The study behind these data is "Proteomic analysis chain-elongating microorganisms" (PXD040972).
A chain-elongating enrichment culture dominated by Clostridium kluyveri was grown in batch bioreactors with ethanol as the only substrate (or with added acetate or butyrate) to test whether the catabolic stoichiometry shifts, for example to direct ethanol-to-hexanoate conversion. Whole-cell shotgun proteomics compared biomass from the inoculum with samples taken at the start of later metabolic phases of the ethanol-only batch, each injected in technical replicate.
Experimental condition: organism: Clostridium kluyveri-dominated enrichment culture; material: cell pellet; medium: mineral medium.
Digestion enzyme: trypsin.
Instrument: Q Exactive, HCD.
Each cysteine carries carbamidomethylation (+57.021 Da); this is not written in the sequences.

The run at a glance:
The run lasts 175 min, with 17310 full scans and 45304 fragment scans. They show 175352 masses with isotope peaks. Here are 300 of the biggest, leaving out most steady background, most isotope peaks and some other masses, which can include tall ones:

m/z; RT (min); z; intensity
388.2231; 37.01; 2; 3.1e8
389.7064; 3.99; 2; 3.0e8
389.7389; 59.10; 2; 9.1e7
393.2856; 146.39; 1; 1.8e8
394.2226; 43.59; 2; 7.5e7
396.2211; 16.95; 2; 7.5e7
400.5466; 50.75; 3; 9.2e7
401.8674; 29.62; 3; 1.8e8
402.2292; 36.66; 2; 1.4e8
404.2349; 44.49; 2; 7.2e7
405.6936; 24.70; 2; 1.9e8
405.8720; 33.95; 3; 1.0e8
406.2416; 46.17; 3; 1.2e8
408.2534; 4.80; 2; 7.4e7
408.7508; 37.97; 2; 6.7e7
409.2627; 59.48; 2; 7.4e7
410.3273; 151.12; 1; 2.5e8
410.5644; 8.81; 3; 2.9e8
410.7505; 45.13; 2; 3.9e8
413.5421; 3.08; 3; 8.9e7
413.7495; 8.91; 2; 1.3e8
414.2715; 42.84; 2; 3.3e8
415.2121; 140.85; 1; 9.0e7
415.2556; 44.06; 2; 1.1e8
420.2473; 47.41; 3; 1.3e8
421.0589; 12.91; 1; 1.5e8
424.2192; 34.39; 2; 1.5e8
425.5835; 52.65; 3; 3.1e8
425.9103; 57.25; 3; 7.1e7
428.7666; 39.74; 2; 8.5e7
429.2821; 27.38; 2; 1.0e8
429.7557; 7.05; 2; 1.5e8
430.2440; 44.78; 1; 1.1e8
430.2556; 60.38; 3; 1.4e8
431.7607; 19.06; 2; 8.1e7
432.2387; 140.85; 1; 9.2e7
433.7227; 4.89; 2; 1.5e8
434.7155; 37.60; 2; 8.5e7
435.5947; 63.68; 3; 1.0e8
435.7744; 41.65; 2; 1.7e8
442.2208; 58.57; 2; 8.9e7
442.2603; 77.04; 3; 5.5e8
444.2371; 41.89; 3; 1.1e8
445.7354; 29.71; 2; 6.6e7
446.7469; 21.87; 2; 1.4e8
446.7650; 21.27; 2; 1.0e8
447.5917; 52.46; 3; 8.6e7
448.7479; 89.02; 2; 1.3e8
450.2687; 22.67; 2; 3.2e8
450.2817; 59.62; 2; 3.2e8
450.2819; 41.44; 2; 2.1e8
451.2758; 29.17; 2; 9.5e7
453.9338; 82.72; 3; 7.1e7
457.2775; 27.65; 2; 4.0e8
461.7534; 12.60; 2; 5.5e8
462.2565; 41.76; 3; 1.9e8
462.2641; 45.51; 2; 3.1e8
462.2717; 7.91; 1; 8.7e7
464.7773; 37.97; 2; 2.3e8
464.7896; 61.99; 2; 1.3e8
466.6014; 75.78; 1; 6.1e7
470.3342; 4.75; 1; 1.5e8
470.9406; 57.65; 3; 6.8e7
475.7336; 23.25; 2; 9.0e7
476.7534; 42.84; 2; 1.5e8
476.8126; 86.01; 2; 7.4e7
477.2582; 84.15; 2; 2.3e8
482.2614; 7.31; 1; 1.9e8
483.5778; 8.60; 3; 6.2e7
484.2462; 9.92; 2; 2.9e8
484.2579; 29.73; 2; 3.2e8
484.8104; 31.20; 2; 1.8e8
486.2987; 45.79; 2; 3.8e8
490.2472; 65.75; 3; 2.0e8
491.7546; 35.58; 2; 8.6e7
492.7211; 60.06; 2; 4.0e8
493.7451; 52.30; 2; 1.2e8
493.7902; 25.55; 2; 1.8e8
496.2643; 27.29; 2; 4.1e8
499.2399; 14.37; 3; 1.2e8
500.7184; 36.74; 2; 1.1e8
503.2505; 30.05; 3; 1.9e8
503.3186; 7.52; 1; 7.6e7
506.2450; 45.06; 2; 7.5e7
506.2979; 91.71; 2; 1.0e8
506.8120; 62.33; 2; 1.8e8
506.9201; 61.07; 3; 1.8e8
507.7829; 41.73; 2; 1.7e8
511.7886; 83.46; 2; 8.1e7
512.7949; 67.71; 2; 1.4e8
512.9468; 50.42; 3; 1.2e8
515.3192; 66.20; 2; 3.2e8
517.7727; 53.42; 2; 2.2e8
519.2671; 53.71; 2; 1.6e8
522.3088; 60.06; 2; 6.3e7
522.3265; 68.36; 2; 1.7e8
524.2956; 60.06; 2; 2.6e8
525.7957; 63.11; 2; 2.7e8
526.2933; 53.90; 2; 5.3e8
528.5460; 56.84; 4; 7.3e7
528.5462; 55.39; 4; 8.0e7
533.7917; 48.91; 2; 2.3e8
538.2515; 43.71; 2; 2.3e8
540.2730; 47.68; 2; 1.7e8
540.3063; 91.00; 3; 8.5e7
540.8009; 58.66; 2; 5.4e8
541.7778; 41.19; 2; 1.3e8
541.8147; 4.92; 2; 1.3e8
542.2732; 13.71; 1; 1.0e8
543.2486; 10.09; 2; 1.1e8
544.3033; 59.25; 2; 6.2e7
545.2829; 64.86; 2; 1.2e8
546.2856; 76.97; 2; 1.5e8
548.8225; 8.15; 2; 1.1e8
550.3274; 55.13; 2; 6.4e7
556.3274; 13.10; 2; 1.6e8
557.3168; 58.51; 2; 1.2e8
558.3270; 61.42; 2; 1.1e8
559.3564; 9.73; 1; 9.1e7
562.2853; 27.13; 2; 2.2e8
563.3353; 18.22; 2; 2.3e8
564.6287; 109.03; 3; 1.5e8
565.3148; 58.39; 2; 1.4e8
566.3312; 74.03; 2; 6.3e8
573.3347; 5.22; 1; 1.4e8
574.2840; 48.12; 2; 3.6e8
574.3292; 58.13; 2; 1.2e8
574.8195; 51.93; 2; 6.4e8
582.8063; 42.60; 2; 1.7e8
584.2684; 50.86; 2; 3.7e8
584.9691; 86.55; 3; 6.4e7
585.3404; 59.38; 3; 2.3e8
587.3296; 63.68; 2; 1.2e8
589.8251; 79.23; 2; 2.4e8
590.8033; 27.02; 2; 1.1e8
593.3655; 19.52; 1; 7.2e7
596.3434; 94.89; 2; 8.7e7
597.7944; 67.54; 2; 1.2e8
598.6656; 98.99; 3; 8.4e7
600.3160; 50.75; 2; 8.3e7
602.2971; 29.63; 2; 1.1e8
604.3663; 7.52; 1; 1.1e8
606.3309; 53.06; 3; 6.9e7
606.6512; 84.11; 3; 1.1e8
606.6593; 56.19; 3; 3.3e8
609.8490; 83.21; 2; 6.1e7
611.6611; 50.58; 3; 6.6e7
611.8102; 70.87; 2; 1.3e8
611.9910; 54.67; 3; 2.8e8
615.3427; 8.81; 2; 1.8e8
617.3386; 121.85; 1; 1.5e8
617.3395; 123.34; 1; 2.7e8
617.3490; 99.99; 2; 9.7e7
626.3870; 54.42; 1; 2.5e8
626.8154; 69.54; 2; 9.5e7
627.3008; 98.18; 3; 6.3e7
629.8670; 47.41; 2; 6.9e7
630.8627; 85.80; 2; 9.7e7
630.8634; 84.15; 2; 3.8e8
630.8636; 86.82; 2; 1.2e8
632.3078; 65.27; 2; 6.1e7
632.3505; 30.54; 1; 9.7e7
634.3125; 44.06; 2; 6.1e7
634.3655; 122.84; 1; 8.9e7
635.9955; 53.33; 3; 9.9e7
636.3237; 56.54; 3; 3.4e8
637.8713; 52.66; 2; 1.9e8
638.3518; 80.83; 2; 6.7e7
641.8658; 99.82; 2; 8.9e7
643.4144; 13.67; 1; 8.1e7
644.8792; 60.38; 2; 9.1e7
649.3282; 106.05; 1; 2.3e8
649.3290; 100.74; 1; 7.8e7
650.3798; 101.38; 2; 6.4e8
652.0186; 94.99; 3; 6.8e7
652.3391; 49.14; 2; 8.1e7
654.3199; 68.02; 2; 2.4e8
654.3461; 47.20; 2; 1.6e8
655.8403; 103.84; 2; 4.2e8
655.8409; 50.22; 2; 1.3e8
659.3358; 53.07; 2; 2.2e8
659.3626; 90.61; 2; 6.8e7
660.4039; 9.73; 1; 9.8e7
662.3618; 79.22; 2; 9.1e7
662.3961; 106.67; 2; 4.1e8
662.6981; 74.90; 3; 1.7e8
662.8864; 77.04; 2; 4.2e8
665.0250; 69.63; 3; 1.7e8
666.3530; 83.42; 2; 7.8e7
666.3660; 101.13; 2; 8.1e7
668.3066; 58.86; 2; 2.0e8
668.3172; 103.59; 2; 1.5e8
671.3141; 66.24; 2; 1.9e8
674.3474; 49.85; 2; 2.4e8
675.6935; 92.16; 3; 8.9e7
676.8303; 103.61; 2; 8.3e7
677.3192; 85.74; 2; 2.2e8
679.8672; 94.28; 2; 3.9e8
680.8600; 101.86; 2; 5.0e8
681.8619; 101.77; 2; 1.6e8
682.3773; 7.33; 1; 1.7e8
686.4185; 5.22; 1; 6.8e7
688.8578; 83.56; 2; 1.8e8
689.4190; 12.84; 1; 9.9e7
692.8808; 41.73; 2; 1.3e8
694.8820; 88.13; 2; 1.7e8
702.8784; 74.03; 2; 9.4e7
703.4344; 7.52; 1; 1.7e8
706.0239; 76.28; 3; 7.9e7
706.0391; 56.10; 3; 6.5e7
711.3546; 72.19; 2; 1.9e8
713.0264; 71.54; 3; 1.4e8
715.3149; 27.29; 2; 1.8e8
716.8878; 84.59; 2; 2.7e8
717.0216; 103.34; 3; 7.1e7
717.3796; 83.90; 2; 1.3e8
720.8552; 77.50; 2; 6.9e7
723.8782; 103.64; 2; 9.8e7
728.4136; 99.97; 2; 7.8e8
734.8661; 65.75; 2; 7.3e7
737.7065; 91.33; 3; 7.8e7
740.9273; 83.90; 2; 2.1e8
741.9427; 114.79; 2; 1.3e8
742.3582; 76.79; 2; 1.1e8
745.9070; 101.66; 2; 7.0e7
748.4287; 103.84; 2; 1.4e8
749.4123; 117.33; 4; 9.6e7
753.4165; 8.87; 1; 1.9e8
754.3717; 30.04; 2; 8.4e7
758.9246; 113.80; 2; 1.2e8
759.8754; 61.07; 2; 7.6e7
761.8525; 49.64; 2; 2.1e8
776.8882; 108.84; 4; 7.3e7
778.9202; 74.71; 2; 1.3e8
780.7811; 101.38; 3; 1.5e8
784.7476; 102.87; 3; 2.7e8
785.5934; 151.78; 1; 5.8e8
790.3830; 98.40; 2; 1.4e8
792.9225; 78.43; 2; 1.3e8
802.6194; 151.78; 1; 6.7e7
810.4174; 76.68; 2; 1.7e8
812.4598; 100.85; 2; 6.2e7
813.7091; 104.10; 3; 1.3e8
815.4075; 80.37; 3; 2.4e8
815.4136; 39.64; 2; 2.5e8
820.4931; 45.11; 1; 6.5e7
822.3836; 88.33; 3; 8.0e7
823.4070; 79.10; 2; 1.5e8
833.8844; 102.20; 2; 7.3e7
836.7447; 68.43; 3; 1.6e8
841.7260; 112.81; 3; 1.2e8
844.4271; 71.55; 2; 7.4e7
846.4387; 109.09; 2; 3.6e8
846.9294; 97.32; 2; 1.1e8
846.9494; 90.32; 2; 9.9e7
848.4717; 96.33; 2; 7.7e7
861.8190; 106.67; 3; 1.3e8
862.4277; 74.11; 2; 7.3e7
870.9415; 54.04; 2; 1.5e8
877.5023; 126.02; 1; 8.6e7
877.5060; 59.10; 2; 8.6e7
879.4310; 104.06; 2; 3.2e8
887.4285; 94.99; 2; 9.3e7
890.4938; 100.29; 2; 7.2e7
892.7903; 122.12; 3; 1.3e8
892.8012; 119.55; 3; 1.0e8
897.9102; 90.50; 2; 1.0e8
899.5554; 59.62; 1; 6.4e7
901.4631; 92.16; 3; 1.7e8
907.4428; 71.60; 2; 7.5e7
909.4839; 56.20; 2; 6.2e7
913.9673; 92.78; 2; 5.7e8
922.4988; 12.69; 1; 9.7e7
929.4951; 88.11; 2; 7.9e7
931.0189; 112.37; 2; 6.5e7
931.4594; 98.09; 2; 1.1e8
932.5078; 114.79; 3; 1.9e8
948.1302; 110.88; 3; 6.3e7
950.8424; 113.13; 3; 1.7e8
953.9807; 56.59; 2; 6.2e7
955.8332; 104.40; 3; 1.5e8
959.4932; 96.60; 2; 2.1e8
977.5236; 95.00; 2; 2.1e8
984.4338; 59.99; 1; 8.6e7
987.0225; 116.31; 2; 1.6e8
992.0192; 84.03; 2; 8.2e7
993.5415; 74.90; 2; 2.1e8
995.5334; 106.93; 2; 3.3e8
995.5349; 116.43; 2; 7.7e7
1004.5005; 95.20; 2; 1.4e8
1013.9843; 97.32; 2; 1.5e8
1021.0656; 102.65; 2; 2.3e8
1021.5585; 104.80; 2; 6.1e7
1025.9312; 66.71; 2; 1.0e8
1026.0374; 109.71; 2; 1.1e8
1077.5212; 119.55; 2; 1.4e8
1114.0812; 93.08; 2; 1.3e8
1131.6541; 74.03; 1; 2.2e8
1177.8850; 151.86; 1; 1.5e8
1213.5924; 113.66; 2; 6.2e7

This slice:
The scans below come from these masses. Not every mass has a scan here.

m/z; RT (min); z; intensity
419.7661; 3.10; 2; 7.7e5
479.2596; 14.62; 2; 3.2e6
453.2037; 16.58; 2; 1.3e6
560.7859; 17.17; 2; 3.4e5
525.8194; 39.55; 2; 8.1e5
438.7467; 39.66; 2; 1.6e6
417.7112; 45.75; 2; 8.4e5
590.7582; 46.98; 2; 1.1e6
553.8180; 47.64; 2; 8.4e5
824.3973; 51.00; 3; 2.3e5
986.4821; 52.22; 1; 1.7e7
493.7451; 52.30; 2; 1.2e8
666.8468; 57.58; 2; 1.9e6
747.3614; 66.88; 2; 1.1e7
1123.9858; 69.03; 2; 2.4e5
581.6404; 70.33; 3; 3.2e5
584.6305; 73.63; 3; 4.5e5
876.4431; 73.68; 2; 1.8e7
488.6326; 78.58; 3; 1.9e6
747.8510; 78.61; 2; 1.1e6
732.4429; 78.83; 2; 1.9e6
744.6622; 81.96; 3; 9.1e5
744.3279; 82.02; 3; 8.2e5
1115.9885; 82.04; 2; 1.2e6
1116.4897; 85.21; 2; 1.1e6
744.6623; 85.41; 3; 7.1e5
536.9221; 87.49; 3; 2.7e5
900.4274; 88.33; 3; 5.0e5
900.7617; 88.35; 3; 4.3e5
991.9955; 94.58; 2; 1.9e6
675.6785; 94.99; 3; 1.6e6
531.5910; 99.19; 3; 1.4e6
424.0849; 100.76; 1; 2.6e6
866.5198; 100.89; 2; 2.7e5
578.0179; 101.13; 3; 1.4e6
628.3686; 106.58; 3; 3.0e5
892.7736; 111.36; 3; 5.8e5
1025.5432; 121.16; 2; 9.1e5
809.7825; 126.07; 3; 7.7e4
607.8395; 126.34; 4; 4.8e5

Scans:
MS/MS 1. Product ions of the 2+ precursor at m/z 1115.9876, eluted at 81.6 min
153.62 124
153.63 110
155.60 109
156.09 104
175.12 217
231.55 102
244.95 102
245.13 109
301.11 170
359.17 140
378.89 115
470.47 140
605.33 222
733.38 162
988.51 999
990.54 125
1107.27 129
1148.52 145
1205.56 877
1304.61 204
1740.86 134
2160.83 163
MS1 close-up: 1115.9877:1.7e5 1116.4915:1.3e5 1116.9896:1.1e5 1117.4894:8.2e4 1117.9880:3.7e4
Interpretation: LMNFGM[Oxidation]GCVGCPSAQSETLR - 0.90
Peak annotations: y1 = 175.12, y5 = 605.33, y6 = 733.38, y9 = 988.51, y10 = 1148.52, y11 = 1205.56, y12 = 1304.61, b2 = 245.13, b3 = 359.17

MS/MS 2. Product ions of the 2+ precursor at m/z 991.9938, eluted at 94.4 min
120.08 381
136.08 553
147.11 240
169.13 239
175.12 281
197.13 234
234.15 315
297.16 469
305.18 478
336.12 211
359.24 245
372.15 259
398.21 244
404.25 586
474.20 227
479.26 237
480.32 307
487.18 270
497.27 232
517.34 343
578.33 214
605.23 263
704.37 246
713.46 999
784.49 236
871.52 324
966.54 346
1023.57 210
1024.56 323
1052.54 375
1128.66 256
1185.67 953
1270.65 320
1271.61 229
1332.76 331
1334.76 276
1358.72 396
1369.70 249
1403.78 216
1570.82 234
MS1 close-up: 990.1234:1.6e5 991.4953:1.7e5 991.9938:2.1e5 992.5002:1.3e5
Interpretation: YDGENAFGGSISAPVIVASK as its M+1 isotope - 0.80 / YDGEN[Deamidated]AFGGSISAPVIVASK - 0.20
Peak annotations, taking the likeliest candidate: y1 = 147.11, y2 = 234.15, y3 = 305.18, y4 = 404.25, y5 = 517.34, y7 = 713.46, y8 = 784.49, y9 = 871.52, y12 = 1128.66, y13 = 1185.67, y14 = 1332.76, y15 = 1403.78, b3 = 336.12, int(PV-CO) = 169.13, int(PV) = 197.13, int(GENA) = 372.15, int(PVIVA) = 480.32, imm. F = 120.08, imm. Y = 136.08

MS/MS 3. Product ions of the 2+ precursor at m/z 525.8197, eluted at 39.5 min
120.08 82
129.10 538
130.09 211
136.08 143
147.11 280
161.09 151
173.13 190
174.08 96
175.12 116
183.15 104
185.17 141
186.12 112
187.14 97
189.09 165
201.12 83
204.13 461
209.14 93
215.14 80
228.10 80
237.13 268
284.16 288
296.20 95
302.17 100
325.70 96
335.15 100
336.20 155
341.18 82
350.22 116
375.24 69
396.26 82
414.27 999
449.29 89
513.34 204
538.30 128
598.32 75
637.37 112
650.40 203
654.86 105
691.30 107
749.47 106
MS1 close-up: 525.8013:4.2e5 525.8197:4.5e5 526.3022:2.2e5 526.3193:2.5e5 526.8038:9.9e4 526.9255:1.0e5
Interpretation: TSIVHVPIGK - 0.99
Peak annotations: y1 = 147.11, y2 = 204.13, y4 = 414.27, y5 = 513.34, y6 = 650.40, y6^2 = 325.70, y7 = 749.47, y7^2 = 375.24, b2 = 189.09, b3 = 302.17, b5 = 538.30, b6 = 637.37, y1-H2O = 129.10, y1-NH3 = 130.09, y2-H2O = 186.12, y4-H2O = 396.26, b3-H2O = 284.16, a2 = 161.09, int(SI-CO) = 173.13, int(SI) = 201.12, int(VH-CO) = 209.14, int(VH) = 237.13, int(VHV) = 336.20, int(IVH) = 350.22, int(IVHV) = 449.29

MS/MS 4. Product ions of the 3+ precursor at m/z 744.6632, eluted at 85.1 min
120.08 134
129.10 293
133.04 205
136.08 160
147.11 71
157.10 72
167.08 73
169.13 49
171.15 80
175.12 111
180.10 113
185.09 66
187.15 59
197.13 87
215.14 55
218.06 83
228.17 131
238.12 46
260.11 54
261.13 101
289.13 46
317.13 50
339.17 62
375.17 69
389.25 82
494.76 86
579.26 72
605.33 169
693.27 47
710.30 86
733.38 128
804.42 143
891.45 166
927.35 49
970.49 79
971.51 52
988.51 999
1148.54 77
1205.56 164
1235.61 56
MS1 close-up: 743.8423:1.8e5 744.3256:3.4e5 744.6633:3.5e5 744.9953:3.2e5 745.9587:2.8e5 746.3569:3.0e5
Interpretation: LM[Oxidation]NFGMGCVGCPSAQSETLR as its M+1 isotope - 0.99
Peak annotations: y1 = 175.12, y3 = 389.25, y5 = 605.33, y6 = 733.38, y7 = 804.42, y8 = 891.45, y9 = 988.51, y9^2 = 494.76, y10 = 1148.54, y11 = 1205.56, b2 = 261.13, b3 = 375.17, b5 = 579.26, b6 = 710.30, b8 = 927.35, y9-H2O = 970.49, b2-CH4SO = 197.13, b6-NH3 = 693.27, int(VG-CO) = 129.10, int(VG) = 157.10, int(PS-H2O) = 167.08, int(PS) = 185.09, int(TL-CO) = 187.15, int(TL) = 215.14, int(GC) = 218.06, int(CV) = 260.11, int(GCV) = 317.13, imm. F = 120.08, imm. C(cam) = 133.04

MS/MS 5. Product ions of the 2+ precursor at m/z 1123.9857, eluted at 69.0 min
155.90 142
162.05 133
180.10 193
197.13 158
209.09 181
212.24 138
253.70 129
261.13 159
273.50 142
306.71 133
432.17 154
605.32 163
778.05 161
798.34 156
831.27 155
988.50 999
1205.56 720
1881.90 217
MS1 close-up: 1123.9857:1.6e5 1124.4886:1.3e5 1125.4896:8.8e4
Against scan 1, the neutral mass is about 16.00 Da heavier. Shared peaks include scan 1's y5, y9 and y11. Moved by the same mass: that scan's b2 to 261.13.
Interpretation: LM[Oxidation]NFGM[Oxidation]GCVGCPSAQSETLR - 0.60 / anything else - 0.40
Peak annotations: y5 = 605.32, y9 = 988.50, y11 = 1205.56, b2 = 261.13, b2-CH4SO = 197.13

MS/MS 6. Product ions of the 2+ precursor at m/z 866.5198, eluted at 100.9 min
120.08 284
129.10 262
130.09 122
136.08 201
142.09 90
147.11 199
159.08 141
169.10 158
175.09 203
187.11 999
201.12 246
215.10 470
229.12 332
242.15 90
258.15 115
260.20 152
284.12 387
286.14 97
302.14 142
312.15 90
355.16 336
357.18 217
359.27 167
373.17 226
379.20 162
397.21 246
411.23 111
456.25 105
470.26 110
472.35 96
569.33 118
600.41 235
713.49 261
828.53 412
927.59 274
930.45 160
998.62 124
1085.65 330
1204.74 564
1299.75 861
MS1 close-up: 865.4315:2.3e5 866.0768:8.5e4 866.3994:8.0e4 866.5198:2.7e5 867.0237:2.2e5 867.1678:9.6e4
Interpretation: EVVSIPVIVTGGIIHAK - 0.60 / anything else - 0.40
Peak annotations: y1 = 147.11, y12 = 1204.74, b2 = 229.12, y1-H2O = 129.10, y1-NH3 = 130.09, b4-H2O = 397.21, a2 = 201.12

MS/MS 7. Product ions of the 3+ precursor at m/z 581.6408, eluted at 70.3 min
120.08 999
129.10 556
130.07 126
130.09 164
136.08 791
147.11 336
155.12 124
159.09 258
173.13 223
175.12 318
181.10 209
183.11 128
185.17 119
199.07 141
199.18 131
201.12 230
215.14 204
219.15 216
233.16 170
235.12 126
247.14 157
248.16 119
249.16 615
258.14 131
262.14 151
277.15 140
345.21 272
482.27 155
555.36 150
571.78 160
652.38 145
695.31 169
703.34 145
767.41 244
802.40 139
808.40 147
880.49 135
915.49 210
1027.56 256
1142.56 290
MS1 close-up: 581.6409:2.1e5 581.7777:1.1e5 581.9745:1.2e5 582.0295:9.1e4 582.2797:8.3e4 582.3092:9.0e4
Interpretation: ISSNNSLFIDGIHPTK - 0.99
Peak annotations: y1 = 147.11, y2 = 248.16, y3 = 345.21, y4 = 482.27, y6 = 652.38, y7 = 767.41, y8 = 880.49, y9 = 1027.56, b2 = 201.12, y1-H2O = 129.10, y1-NH3 = 130.09, b2-H2O = 183.11, a2 = 173.13, imm. F = 120.08

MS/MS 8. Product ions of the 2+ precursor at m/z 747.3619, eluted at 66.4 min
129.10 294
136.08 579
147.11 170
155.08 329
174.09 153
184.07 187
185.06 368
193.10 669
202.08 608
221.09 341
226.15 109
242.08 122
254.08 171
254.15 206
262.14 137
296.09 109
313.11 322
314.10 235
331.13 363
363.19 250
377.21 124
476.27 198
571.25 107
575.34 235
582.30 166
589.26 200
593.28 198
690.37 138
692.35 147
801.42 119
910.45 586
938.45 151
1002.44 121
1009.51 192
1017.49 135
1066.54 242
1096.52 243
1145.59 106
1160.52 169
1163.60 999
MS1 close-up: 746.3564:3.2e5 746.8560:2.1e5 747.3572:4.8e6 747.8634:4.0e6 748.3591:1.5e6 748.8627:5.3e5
Interpretation: NSEPGVGYDVLTDK - 0.99
Peak annotations: y1 = 147.11, y2 = 262.14, y3 = 363.19, y4 = 476.27, y5 = 575.34, y6 = 690.37, y8 = 910.45, y10 = 1066.54, y11 = 1163.60, y11^2 = 582.30, b2 = 202.08, b3 = 331.13, y1-H2O = 129.10, y11-H2O = 1145.59, b2-H2O = 184.07, b2-NH3 = 185.06, b3-H2O = 313.11, b3-NH3 = 314.10, a2 = 174.09, int(PG) = 155.08, int(GY-CO) = 193.10, int(GY) = 221.09, int(PGV) = 254.15, int(PGVGYD) = 589.26, imm. Y = 136.08

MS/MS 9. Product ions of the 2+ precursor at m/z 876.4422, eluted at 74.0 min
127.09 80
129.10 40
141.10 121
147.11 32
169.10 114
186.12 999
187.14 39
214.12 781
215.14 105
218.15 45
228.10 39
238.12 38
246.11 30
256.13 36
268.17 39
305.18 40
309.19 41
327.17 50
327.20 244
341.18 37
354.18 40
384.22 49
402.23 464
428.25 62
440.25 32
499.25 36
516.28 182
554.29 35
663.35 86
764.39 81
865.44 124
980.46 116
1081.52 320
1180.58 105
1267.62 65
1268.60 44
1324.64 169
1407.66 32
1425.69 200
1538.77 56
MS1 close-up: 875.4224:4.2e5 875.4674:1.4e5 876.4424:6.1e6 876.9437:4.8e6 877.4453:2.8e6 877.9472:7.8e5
Interpretation: NVITGSVTDTTFNPSAK - 0.99
Peak annotations: y1 = 147.11, y2 = 218.15, y3 = 305.18, y4 = 402.23, y5 = 516.28, y6 = 663.35, y7 = 764.39, y8 = 865.44, y9 = 980.46, y10 = 1081.52, y11 = 1180.58, y12 = 1267.62, y13 = 1324.64, y14 = 1425.69, y15 = 1538.77, b2 = 214.12, b3 = 327.20, b4 = 428.25, y1-H2O = 129.10, y4-H2O = 384.22, y5-NH3 = 499.25, b3-H2O = 309.19, b6-H2O = 554.29, a2 = 186.12, int(IT-CO) = 187.14, int(IT) = 215.14, int(TGS-H2O) = 228.10, int(PSA-H2O) = 238.12, int(TGS) = 246.11, int(PSA) = 256.13

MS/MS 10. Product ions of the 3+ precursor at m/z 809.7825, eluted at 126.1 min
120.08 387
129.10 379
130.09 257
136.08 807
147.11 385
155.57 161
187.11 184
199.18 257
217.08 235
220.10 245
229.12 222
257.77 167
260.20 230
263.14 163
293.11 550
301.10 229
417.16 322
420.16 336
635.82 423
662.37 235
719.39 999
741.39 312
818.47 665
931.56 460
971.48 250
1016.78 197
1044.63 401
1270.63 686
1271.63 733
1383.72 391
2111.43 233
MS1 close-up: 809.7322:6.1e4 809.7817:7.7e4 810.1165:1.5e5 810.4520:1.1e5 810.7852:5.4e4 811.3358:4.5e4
Interpretation: ASEEIIRDGIADIILVGSESVIK - 0.90
Peak annotations: y1 = 147.11, y2 = 260.20, y6 = 662.37, y7 = 719.39, y8 = 818.47, y9 = 931.56, y10 = 1044.63, b4 = 417.16, b9 = 971.48, b12 = 1270.63, b12^2 = 635.82, b13 = 1383.72, y1-H2O = 129.10, y1-NH3 = 130.09, int(SV) = 187.11, int(SE) = 217.08, int(DI) = 229.12, b12 M+1 = 1271.63

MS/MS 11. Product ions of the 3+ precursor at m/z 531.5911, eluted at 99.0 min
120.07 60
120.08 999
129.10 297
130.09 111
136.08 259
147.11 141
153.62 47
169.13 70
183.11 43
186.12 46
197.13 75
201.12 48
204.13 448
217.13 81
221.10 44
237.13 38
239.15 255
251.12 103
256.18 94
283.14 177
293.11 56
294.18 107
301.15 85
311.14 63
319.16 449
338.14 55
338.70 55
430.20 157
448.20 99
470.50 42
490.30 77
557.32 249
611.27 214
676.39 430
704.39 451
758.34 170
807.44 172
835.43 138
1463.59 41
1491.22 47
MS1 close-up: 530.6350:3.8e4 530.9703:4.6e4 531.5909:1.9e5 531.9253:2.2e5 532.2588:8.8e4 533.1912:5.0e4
Interpretation: VRPFGFMFYEN[Deamidated]GK - 0.99
Peak annotations: y1 = 147.11, y2 = 204.13, y3 = 319.16, y4 = 448.20, y5 = 611.27, y6 = 758.34, b2 = 256.18, b5 = 557.32, b6 = 704.39, b7 = 835.43, y1-H2O = 129.10, y1-NH3 = 130.09, y2-H2O = 186.12, y3-H2O = 301.15, y4-H2O = 430.20, b2-NH3 = 239.15, b2-NH3^2 = 120.08, a6 = 676.39, int(FY-CO) = 283.14, int(YE) = 293.11, int(FY) = 311.14, imm. Y = 136.08

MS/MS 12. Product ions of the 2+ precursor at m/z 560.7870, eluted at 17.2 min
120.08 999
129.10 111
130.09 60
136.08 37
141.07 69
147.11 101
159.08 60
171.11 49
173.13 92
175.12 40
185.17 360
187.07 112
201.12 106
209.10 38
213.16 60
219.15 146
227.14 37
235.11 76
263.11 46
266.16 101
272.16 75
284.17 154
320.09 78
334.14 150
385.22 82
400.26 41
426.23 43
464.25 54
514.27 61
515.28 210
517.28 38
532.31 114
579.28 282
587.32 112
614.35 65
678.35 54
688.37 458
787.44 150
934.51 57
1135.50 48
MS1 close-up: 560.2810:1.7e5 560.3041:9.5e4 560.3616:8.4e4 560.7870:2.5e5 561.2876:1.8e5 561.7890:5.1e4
Interpretation: ADFVTTTTHK - 0.99
Peak annotations: y1 = 147.11, y2 = 284.17, y3 = 385.22, y5 = 587.32, y6 = 688.37, y7 = 787.44, y8 = 934.51, b2 = 187.07, b3 = 334.14, y1-H2O = 129.10, y1-NH3 = 130.09, y2-H2O = 266.16, a2 = 159.08, int(VT-CO) = 173.13, int(VT) = 201.12, int(DF-CO) = 235.11, int(DF) = 263.11, imm. F = 120.08

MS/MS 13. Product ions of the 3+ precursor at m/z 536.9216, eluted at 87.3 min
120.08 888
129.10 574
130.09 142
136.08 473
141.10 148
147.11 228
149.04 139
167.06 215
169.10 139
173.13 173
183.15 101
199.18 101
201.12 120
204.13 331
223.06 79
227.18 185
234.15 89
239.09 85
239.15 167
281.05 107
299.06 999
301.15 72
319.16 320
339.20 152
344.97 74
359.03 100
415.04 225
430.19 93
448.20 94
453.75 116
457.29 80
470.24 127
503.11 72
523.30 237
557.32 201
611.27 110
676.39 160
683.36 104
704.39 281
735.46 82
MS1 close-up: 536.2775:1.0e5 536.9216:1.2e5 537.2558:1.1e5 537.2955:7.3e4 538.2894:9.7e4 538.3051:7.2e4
Relative to scan 11, the neutral mass is about 15.99 Da heavier. Shared peaks include that scan's b5, b6, y1, y2, y3, y4 and y5.
Interpretation: VRPFGFM[Oxidation]FYEN[Deamidated]GK - 0.99
Peak annotations: y1 = 147.11, y2 = 204.13, y3 = 319.16, y4 = 448.20, y5 = 611.27, b5 = 557.32, b6 = 704.39, y1-H2O = 129.10, y1-NH3 = 130.09, y3-H2O = 301.15, y4-H2O = 430.19, b2-NH3 = 239.15, b2-NH3^2 = 120.08, a6 = 676.39, imm. Y = 136.08

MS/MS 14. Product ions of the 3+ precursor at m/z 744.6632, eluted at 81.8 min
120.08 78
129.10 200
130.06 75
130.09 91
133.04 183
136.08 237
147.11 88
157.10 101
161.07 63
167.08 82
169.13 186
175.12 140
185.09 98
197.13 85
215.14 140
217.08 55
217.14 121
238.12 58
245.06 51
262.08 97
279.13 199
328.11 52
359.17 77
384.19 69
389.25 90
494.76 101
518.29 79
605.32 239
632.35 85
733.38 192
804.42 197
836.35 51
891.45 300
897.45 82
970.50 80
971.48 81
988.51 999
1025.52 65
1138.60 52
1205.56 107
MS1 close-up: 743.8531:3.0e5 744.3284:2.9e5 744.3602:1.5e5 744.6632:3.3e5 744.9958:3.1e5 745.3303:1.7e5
Interpretation: LMNFGM[Oxidation]GCVGCPSAQSETLR as its M+1 isotope - 0.90 / LM[Oxidation]NFGMGCVGCPSAQSETLR as its M+1 isotope - 0.05
Peak annotations, taking the likeliest candidate: y1 = 175.12, y3 = 389.25, y4 = 518.29, y5 = 605.32, y6 = 733.38, y7 = 804.42, y8 = 891.45, y9 = 988.51, y9^2 = 494.76, y11 = 1205.56, b3 = 359.17, y9-H2O = 970.50, y9-NH3 = 971.48, a2 = 217.14, int(VG-CO) = 129.10, int(VG) = 157.10, int(PS-H2O) = 167.08, int(PS) = 185.09, int(TL-H2O) = 197.13, int(TL) = 215.14, int(SE) = 217.08, int(GM[Oxidation]G) = 262.08, int(PSAQ) = 384.19, imm. F = 120.08, imm. C(cam) = 133.04

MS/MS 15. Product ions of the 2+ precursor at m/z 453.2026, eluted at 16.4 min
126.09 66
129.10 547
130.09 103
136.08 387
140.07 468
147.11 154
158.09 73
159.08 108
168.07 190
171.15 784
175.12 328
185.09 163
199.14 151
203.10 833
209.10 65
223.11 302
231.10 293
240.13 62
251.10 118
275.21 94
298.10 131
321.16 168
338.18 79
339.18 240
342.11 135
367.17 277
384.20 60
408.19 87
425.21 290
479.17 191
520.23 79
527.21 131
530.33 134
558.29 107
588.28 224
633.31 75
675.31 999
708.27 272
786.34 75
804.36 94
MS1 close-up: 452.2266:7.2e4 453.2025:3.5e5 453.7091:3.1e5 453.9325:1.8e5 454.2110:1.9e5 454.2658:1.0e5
Interpretation: TESYSYR - 0.99
Peak annotations: y1 = 175.12, y2 = 338.18, y3 = 425.21, y4 = 588.28, y5 = 675.31, y6 = 804.36, b2 = 231.10, y1-NH3 = 158.09, y2-NH3 = 321.16, y3-NH3 = 408.19, y6-H2O = 786.34, a2 = 203.10, int(SY-CO) = 223.11, int(SY) = 251.10, imm. Y = 136.08

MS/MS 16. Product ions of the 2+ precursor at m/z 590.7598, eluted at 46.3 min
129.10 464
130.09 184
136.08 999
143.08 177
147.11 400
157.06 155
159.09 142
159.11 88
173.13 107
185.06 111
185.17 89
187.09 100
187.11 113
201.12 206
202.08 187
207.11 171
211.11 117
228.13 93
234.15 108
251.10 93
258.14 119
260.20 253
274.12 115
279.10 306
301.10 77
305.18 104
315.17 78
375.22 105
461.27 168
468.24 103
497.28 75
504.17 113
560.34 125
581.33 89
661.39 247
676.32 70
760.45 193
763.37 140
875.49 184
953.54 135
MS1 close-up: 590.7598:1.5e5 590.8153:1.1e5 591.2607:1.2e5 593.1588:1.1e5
Interpretation: SNDTSWDDIK - 0.99
Peak annotations: y1 = 147.11, y2 = 260.20, y3 = 375.22, y5 = 676.32, y6 = 763.37, b2 = 202.08, y1-H2O = 129.10, y1-NH3 = 130.09, b2-NH3 = 185.06, int(SWDD) = 504.17, imm. W = 159.09

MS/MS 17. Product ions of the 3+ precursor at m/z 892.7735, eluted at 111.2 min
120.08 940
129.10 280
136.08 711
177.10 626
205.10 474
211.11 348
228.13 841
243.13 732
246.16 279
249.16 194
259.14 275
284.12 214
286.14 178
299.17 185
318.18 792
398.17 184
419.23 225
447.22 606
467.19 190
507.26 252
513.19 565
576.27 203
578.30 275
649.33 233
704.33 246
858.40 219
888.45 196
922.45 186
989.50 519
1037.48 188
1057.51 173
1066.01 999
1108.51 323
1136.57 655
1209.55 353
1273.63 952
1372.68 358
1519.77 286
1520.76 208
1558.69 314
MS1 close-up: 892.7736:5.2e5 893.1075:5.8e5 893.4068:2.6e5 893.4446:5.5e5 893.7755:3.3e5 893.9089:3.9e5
Interpretation: GFIEVPGENDVFVHFTAIQSNEAR - 0.99
Peak annotations: y2 = 246.16, y5 = 576.27, y6 = 704.33, y8 = 888.45, y9 = 989.50, y10 = 1136.57, y11 = 1273.63, y13 = 1519.77, y19^2 = 1066.01, b2 = 205.10, b3 = 318.18, b4 = 447.22, y19-NH3^2 = 1057.51, a2 = 177.10, a4 = 419.23, int(IE) = 243.13, int(PGE) = 284.12, int(PGEN) = 398.17, int(PGEND) = 513.19, imm. F = 120.08

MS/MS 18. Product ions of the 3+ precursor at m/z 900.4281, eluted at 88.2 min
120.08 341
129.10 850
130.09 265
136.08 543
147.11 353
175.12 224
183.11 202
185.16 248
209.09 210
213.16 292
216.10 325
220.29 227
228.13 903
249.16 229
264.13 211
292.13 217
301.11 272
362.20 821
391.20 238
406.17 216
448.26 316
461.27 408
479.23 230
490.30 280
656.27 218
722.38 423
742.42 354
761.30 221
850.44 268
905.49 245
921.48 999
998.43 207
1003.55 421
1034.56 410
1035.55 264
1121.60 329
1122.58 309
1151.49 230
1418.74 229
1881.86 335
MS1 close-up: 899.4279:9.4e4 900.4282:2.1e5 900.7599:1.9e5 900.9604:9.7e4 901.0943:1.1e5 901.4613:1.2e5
Interpretation: INYQNAQGDM[Oxidation]PTTQSIAQNFVSQK - 0.90
Peak annotations: y1 = 147.11, y3 = 362.20, y4 = 461.27, y6 = 722.38, y7 = 850.44, y8 = 921.48, y9 = 1034.56, y10 = 1121.60, b2 = 228.13, b3 = 391.20, y1-H2O = 129.10, y1-NH3 = 130.09, int(QS) = 216.10, int(YQ-CO) = 264.13, int(YQ) = 292.13, int(QGD) = 301.11, int(NYQ) = 406.17, imm. F = 120.08, imm. Y = 136.08

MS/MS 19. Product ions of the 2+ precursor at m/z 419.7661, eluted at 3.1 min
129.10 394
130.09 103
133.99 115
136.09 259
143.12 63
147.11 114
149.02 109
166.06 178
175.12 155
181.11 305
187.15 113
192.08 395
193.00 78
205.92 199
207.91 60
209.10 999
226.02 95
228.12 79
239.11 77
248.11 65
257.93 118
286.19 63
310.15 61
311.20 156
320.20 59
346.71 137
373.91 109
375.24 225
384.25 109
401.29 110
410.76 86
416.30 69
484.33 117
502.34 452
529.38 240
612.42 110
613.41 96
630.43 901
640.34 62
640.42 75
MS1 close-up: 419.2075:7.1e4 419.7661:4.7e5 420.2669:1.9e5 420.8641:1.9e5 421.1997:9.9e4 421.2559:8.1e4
Interpretation: AHTLLRK - 0.98
Peak annotations: y1 = 147.11, y3 = 416.30, y4 = 529.38, y5 = 630.43, y6^2 = 384.25, b2 = 209.10, b3 = 310.15, b6^2 = 346.71, y1-H2O = 129.10, y1-NH3 = 130.09, y2-NH3 = 286.19, y5-H2O = 612.42, y5-NH3 = 613.41, y6-H2O^2 = 375.24, a2 = 181.11, precursor-H2O^2 = 410.76, int(HT) = 239.11, int(TLLR) = 484.33

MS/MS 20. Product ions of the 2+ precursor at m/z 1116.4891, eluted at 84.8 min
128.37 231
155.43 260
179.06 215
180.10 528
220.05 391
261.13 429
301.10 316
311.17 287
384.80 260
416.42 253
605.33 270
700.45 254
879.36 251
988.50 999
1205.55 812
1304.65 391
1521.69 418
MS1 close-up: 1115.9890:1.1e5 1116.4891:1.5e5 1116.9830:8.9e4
Interpretation: LM[Oxidation]NFGMGCVGCPSAQSETLR as its M+1 isotope - 0.85 / anything else - 0.15
Peak annotations: y5 = 605.33, y9 = 988.50, y11 = 1205.55, y14 = 1521.69, b2 = 261.13, b3-CH4SO = 311.17

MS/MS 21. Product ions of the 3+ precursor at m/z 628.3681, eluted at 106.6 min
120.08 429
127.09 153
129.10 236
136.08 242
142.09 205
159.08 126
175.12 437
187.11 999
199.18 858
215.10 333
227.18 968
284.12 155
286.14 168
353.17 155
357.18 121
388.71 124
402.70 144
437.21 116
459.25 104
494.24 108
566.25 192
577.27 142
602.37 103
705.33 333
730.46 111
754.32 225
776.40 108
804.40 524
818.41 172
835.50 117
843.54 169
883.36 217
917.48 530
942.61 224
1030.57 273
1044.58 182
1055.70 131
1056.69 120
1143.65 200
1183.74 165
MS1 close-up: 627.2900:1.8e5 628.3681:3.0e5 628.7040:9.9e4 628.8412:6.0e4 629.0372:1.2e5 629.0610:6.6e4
Interpretation: DVSAVDLGAIVIKEAVKR - 0.90
Peak annotations: y1 = 175.12, y5 = 602.37, y6 = 730.46, y7 = 843.54, y8 = 942.61, y9 = 1055.70, y11 = 1183.74, b2 = 215.10, b3-H2O = 284.12, a2 = 187.11, int(AVD) = 286.14, int(DLGA) = 357.18

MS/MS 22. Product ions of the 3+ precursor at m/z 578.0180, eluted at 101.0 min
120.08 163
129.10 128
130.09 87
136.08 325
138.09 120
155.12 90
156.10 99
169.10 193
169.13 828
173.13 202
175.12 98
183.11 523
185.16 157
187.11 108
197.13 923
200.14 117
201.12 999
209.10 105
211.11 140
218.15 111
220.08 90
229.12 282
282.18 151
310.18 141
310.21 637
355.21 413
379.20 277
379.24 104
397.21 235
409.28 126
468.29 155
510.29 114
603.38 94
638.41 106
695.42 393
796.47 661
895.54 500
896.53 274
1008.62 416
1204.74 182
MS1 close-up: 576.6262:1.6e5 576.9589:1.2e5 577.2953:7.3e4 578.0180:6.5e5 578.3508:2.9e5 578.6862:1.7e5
Interpretation: EVVSIPVIVTGGIIHAK - 0.99
Peak annotations: y2 = 218.15, y3 = 355.21, y4 = 468.29, y7 = 695.42, y8 = 796.47, y9 = 895.54, y10 = 1008.62, y12 = 1204.74, b2 = 229.12, y1-H2O = 129.10, y1-NH3 = 130.09, y2-H2O = 200.14, b2-H2O = 211.11, b3-H2O = 310.18, b4-H2O = 397.21, b5-H2O = 510.29, a2 = 201.12, int(VS-H2O) = 169.10, int(PV-CO) = 169.13, int(VS) = 187.11, int(PV) = 197.13, int(HA) = 209.10, int(IPV) = 310.21, int(PVIV) = 409.28

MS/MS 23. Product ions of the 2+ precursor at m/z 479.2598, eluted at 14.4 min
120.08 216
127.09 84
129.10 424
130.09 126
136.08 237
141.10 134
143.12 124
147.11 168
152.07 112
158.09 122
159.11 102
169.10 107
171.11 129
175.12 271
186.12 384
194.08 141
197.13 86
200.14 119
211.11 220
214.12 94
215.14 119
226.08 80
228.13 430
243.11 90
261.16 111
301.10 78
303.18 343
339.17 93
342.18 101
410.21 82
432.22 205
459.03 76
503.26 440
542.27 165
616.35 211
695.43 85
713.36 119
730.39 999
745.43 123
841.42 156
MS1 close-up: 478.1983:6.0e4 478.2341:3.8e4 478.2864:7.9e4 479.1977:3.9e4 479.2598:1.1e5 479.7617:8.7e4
Interpretation: VQNLAEGAR - 0.99
Peak annotations: y1 = 175.12, y3 = 303.18, y4 = 432.22, y5 = 503.26, y6 = 616.35, y7 = 730.39, b2 = 228.13, b3 = 342.18, y1-NH3 = 158.09, y7-NH3 = 713.36, y8-NH3 = 841.42, b2-NH3 = 211.11, a2 = 200.14, int(QN) = 243.11

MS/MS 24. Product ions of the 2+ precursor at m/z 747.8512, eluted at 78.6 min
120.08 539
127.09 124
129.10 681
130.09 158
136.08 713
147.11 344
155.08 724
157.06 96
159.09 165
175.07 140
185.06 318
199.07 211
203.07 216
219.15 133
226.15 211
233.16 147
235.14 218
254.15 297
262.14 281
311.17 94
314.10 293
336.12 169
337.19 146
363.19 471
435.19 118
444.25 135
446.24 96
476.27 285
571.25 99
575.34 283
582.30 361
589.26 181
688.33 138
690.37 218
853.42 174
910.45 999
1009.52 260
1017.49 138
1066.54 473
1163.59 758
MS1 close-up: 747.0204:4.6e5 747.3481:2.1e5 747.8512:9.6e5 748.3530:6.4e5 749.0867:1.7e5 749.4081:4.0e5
Against scan 8, the neutral mass is about 0.98 Da heavier. The peaks in common include that scan's y3, y4, y5, y6, y8, y10, y11 and y11^2. Shifted by that mass: scan 8's b2 to 203.07.
Interpretation: N[Deamidated]SEPGVGYDVLTDK - 0.98
Peak annotations: y1 = 147.11, y2 = 262.14, y3 = 363.19, y4 = 476.27, y5 = 575.34, y6 = 690.37, y7 = 853.42, y8 = 910.45, y9 = 1009.52, y10 = 1066.54, y11 = 1163.59, y11^2 = 582.30, b2 = 203.07, y1-H2O = 129.10, y1-NH3 = 130.09, b2-H2O = 185.06, b3-H2O = 314.10, a2 = 175.07, int(PG-CO) = 127.09, int(PG) = 155.08, int(PGV) = 254.15, int(PGVG) = 311.17, int(GYD) = 336.12, int(VGYD) = 435.19, int(PGVGYD) = 589.26, imm. Y = 136.08

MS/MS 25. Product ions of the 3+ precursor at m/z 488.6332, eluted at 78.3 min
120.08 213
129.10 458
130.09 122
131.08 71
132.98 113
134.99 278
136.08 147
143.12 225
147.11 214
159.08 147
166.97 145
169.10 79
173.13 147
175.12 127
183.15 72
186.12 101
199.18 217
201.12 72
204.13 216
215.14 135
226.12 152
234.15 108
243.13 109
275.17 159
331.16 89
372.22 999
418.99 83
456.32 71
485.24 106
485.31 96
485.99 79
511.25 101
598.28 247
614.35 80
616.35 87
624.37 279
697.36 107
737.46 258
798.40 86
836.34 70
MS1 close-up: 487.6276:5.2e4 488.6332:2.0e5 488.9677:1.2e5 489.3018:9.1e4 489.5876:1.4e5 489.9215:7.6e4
Interpretation: KPIEGVLLEIPAGK - 0.99
Peak annotations: y1 = 147.11, y2 = 204.13, y3 = 275.17, y4 = 372.22, y5 = 485.31, y6 = 614.35, b6 = 624.37, b7 = 737.46, y1-H2O = 129.10, y1-NH3 = 130.09, y2-H2O = 186.12, int(PAG) = 226.12

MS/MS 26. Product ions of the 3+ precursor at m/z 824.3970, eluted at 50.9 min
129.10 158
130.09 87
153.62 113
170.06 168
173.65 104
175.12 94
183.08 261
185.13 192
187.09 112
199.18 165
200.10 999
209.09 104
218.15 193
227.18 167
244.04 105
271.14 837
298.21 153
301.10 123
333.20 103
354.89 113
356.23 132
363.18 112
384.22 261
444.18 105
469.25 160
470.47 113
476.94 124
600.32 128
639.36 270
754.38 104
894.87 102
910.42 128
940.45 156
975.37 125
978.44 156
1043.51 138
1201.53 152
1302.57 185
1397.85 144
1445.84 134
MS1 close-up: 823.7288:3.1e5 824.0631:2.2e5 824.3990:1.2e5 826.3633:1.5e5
Interpretation: AQAIIINSGNANTCTGEDGINHAK as its M+2 isotope - 0.65 / AQAIIINSGN[Deamidated]ANTCTGEDGINHAK as its M+1 isotope - 0.10 / AQAIIIN[Deamidated]SGNANTCTGEDGINHAK as its M+1 isotope - 0.10 / AQAIIINSGNAN[Deamidated]TCTGEDGINHAK as its M+1 isotope - 0.05
Peak annotations, taking the likeliest candidate: y2 = 218.15, y4 = 469.25, y6 = 639.36, y7 = 754.38, y9 = 940.45, y11 = 1201.53, y12 = 1302.57, b2 = 200.10, b3 = 271.14, b4 = 384.22, y1-H2O = 129.10, y1-NH3 = 130.09, b2-NH3 = 183.08, a4 = 356.23, int(AI) = 185.13, int(II-CO) = 199.18, int(II) = 227.18, int(AII) = 298.21

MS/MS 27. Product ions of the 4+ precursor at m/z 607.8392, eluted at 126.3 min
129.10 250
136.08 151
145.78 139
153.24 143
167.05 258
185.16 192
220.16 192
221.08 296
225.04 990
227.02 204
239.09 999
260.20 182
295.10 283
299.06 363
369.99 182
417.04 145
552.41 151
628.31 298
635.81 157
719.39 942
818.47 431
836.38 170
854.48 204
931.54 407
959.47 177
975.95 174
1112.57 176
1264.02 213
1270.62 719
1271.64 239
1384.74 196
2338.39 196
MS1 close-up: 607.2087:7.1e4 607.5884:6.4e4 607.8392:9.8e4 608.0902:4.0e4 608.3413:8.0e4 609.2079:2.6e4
Interpretation: ASEEIIRDGIADIILVGSESVIK as its M+1 isotope - 0.60 / anything else - 0.40
Peak annotations: y2 = 260.20, y7 = 719.39, y8 = 818.47, y9 = 931.54, b12 = 1270.62, b12^2 = 635.81, y1-H2O = 129.10

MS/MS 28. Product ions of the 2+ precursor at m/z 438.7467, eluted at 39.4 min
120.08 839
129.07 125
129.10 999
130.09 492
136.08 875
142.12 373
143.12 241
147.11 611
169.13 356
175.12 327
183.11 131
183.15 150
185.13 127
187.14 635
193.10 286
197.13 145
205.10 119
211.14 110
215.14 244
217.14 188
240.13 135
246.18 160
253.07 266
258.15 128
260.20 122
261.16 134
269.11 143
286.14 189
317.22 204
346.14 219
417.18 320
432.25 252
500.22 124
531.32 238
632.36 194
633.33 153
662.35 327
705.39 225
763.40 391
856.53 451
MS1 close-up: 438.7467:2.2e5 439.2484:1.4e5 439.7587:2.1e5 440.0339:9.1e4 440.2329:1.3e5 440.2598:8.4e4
Interpretation: ITMVDAVK - 0.99
Peak annotations: y1 = 147.11, y2 = 246.18, y3 = 317.22, y4 = 432.25, y5 = 531.32, y6 = 662.35, y7 = 763.40, b2 = 215.14, y1-H2O = 129.10, y1-NH3 = 130.09, b2-H2O = 197.13, a2 = 187.14, int(VDA) = 286.14, int(MVD) = 346.14, int(MVDA) = 417.18

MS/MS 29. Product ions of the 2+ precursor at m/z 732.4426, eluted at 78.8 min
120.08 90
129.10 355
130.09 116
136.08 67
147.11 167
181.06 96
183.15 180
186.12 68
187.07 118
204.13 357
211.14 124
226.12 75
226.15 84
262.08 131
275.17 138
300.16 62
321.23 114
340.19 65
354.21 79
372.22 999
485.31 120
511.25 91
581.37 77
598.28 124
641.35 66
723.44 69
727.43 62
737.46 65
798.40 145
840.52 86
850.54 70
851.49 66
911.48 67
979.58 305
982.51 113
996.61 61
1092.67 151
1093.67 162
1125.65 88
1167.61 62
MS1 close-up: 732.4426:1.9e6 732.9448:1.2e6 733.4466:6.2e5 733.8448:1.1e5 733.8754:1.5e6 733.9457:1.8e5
The same neutral mass as scan 25, at another charge. Recurring here: that scan's b7, y1, y2, y3, y4 and y5.
Interpretation: KPIEGVLLEIPAGK - 0.99
Peak annotations: y1 = 147.11, y2 = 204.13, y3 = 275.17, y4 = 372.22, y5 = 485.31, y7 = 727.43, y8 = 840.52, y10 = 996.61, y11 = 1125.65, b2 = 226.15, b7 = 737.46, b8 = 850.54, b9 = 979.58, b10 = 1092.67, y1-H2O = 129.10, y1-NH3 = 130.09, y2-H2O = 186.12, y4-H2O = 354.21, b3-H2O = 321.23, precursor-H2O^2 = 723.44, int(PI-CO) = 183.15, int(EG) = 187.07, int(PI) = 211.14, int(PAG) = 226.12, int(IEG) = 300.16, int(PIE) = 340.19, b10 M+1 = 1093.67

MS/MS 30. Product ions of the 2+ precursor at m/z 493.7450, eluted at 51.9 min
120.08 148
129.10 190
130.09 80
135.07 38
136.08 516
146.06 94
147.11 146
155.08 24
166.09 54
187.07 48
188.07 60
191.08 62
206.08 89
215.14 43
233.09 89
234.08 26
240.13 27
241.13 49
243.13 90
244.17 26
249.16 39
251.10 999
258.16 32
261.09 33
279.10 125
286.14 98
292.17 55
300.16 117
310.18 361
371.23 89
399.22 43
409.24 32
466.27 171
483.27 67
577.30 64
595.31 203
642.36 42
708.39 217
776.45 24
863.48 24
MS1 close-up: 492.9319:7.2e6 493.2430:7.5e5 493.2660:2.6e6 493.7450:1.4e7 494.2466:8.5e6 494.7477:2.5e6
Interpretation: DYIEGVYK - 0.98
Peak annotations: y1 = 147.11, y2 = 310.18, y3 = 409.24, y4 = 466.27, y5 = 595.31, y6 = 708.39, b2 = 279.10, y1-H2O = 129.10, y1-NH3 = 130.09, y2-H2O = 292.17, y5-H2O = 577.30, b2-H2O = 261.09, a2 = 251.10, int(EG) = 187.07, int(IE-CO) = 215.14, int(IE) = 243.13, int(EGV) = 286.14, int(IEG) = 300.16, int(IEGV) = 399.22, imm. Y = 136.08

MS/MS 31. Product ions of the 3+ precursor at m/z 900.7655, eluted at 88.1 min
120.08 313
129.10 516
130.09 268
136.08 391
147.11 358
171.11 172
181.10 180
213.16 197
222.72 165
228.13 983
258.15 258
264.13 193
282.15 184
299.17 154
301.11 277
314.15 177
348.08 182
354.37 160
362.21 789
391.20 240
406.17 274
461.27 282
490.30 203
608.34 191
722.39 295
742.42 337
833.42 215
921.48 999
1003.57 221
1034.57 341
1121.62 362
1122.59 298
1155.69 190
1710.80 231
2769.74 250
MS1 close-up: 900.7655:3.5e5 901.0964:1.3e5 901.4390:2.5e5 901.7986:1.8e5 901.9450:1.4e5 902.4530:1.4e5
Interpretation: INYQNAQGDM[Oxidation]PTTQSIAQNFVSQK as its M+1 isotope - 0.85 / anything else - 0.15
Peak annotations: y1 = 147.11, y3 = 362.21, y4 = 461.27, y5 = 608.34, y6 = 722.39, y8 = 921.48, y9 = 1034.57, y10 = 1121.62, b2 = 228.13, b3 = 391.20, y1-H2O = 129.10, y1-NH3 = 130.09, y2-NH3 = 258.15, y7-NH3 = 833.42, int(QGD) = 301.11, int(QNA) = 314.15, imm. F = 120.08, imm. Y = 136.08

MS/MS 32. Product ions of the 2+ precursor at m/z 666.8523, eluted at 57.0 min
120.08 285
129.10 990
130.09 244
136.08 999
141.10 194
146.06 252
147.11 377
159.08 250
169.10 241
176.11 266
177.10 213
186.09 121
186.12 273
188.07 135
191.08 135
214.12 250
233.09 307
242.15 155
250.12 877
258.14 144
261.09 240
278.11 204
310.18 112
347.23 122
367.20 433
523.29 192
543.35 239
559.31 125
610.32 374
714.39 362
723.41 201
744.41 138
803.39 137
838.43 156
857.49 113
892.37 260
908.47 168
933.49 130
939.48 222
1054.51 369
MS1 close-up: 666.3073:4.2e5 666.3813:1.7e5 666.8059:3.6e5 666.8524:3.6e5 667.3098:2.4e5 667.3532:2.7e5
Interpretation: KGLATLCIGGGQGT - 0.60 / anything else - 0.40
Peak annotations: b2 = 186.12, b7 = 744.41, b8 = 857.49, y2-H2O = 159.08, b2-NH3 = 169.10

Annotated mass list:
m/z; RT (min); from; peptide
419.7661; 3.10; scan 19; AHTLLRK
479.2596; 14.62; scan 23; VQNLAEGAR
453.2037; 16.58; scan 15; TESYSYR
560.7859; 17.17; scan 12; ADFVTTTTHK
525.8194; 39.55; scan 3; TSIVHVPIGK
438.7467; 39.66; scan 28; ITMVDAVK
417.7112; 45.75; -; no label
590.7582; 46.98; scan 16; SNDTSWDDIK
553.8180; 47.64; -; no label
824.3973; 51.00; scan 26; AQAIIINSGNANTCTGEDGINHAK as its M+2 isotope (uncertain)
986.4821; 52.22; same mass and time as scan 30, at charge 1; DYIEGVYK
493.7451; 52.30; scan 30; DYIEGVYK
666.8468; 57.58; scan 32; KGLATLCIGGGQGT (uncertain)
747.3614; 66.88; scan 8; NSEPGVGYDVLTDK
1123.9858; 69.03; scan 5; LM[Oxidation]NFGM[Oxidation]GCVGCPSAQSETLR (uncertain)
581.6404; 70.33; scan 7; ISSNNSLFIDGIHPTK
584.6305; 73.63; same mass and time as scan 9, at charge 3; NVITGSVTDTTFNPSAK
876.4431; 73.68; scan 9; NVITGSVTDTTFNPSAK
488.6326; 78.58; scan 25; KPIEGVLLEIPAGK
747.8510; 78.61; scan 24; N[Deamidated]SEPGVGYDVLTDK
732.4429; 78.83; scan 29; KPIEGVLLEIPAGK
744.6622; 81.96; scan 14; LMNFGM[Oxidation]GCVGCPSAQSETLR as its M+1 isotope (site uncertain)
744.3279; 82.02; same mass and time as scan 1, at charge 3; LMNFGM[Oxidation]GCVGCPSAQSETLR
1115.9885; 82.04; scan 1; LMNFGM[Oxidation]GCVGCPSAQSETLR
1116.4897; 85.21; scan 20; LM[Oxidation]NFGMGCVGCPSAQSETLR as its M+1 isotope
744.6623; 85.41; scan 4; LM[Oxidation]NFGMGCVGCPSAQSETLR as its M+1 isotope
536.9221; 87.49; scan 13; VRPFGFM[Oxidation]FYEN[Deamidated]GK
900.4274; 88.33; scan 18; INYQNAQGDM[Oxidation]PTTQSIAQNFVSQK
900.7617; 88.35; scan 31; INYQNAQGDM[Oxidation]PTTQSIAQNFVSQK as its M+1 isotope
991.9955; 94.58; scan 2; YDGENAFGGSISAPVIVASK as its M+1 isotope (uncertain)
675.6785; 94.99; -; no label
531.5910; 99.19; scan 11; VRPFGFMFYEN[Deamidated]GK
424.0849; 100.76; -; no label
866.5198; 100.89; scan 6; EVVSIPVIVTGGIIHAK (uncertain)
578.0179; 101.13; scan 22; EVVSIPVIVTGGIIHAK
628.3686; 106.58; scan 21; DVSAVDLGAIVIKEAVKR
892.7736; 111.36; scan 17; GFIEVPGENDVFVHFTAIQSNEAR
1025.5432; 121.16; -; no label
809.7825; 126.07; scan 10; ASEEIIRDGIADIILVGSESVIK
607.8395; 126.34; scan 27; ASEEIIRDGIADIILVGSESVIK as its M+1 isotope (uncertain)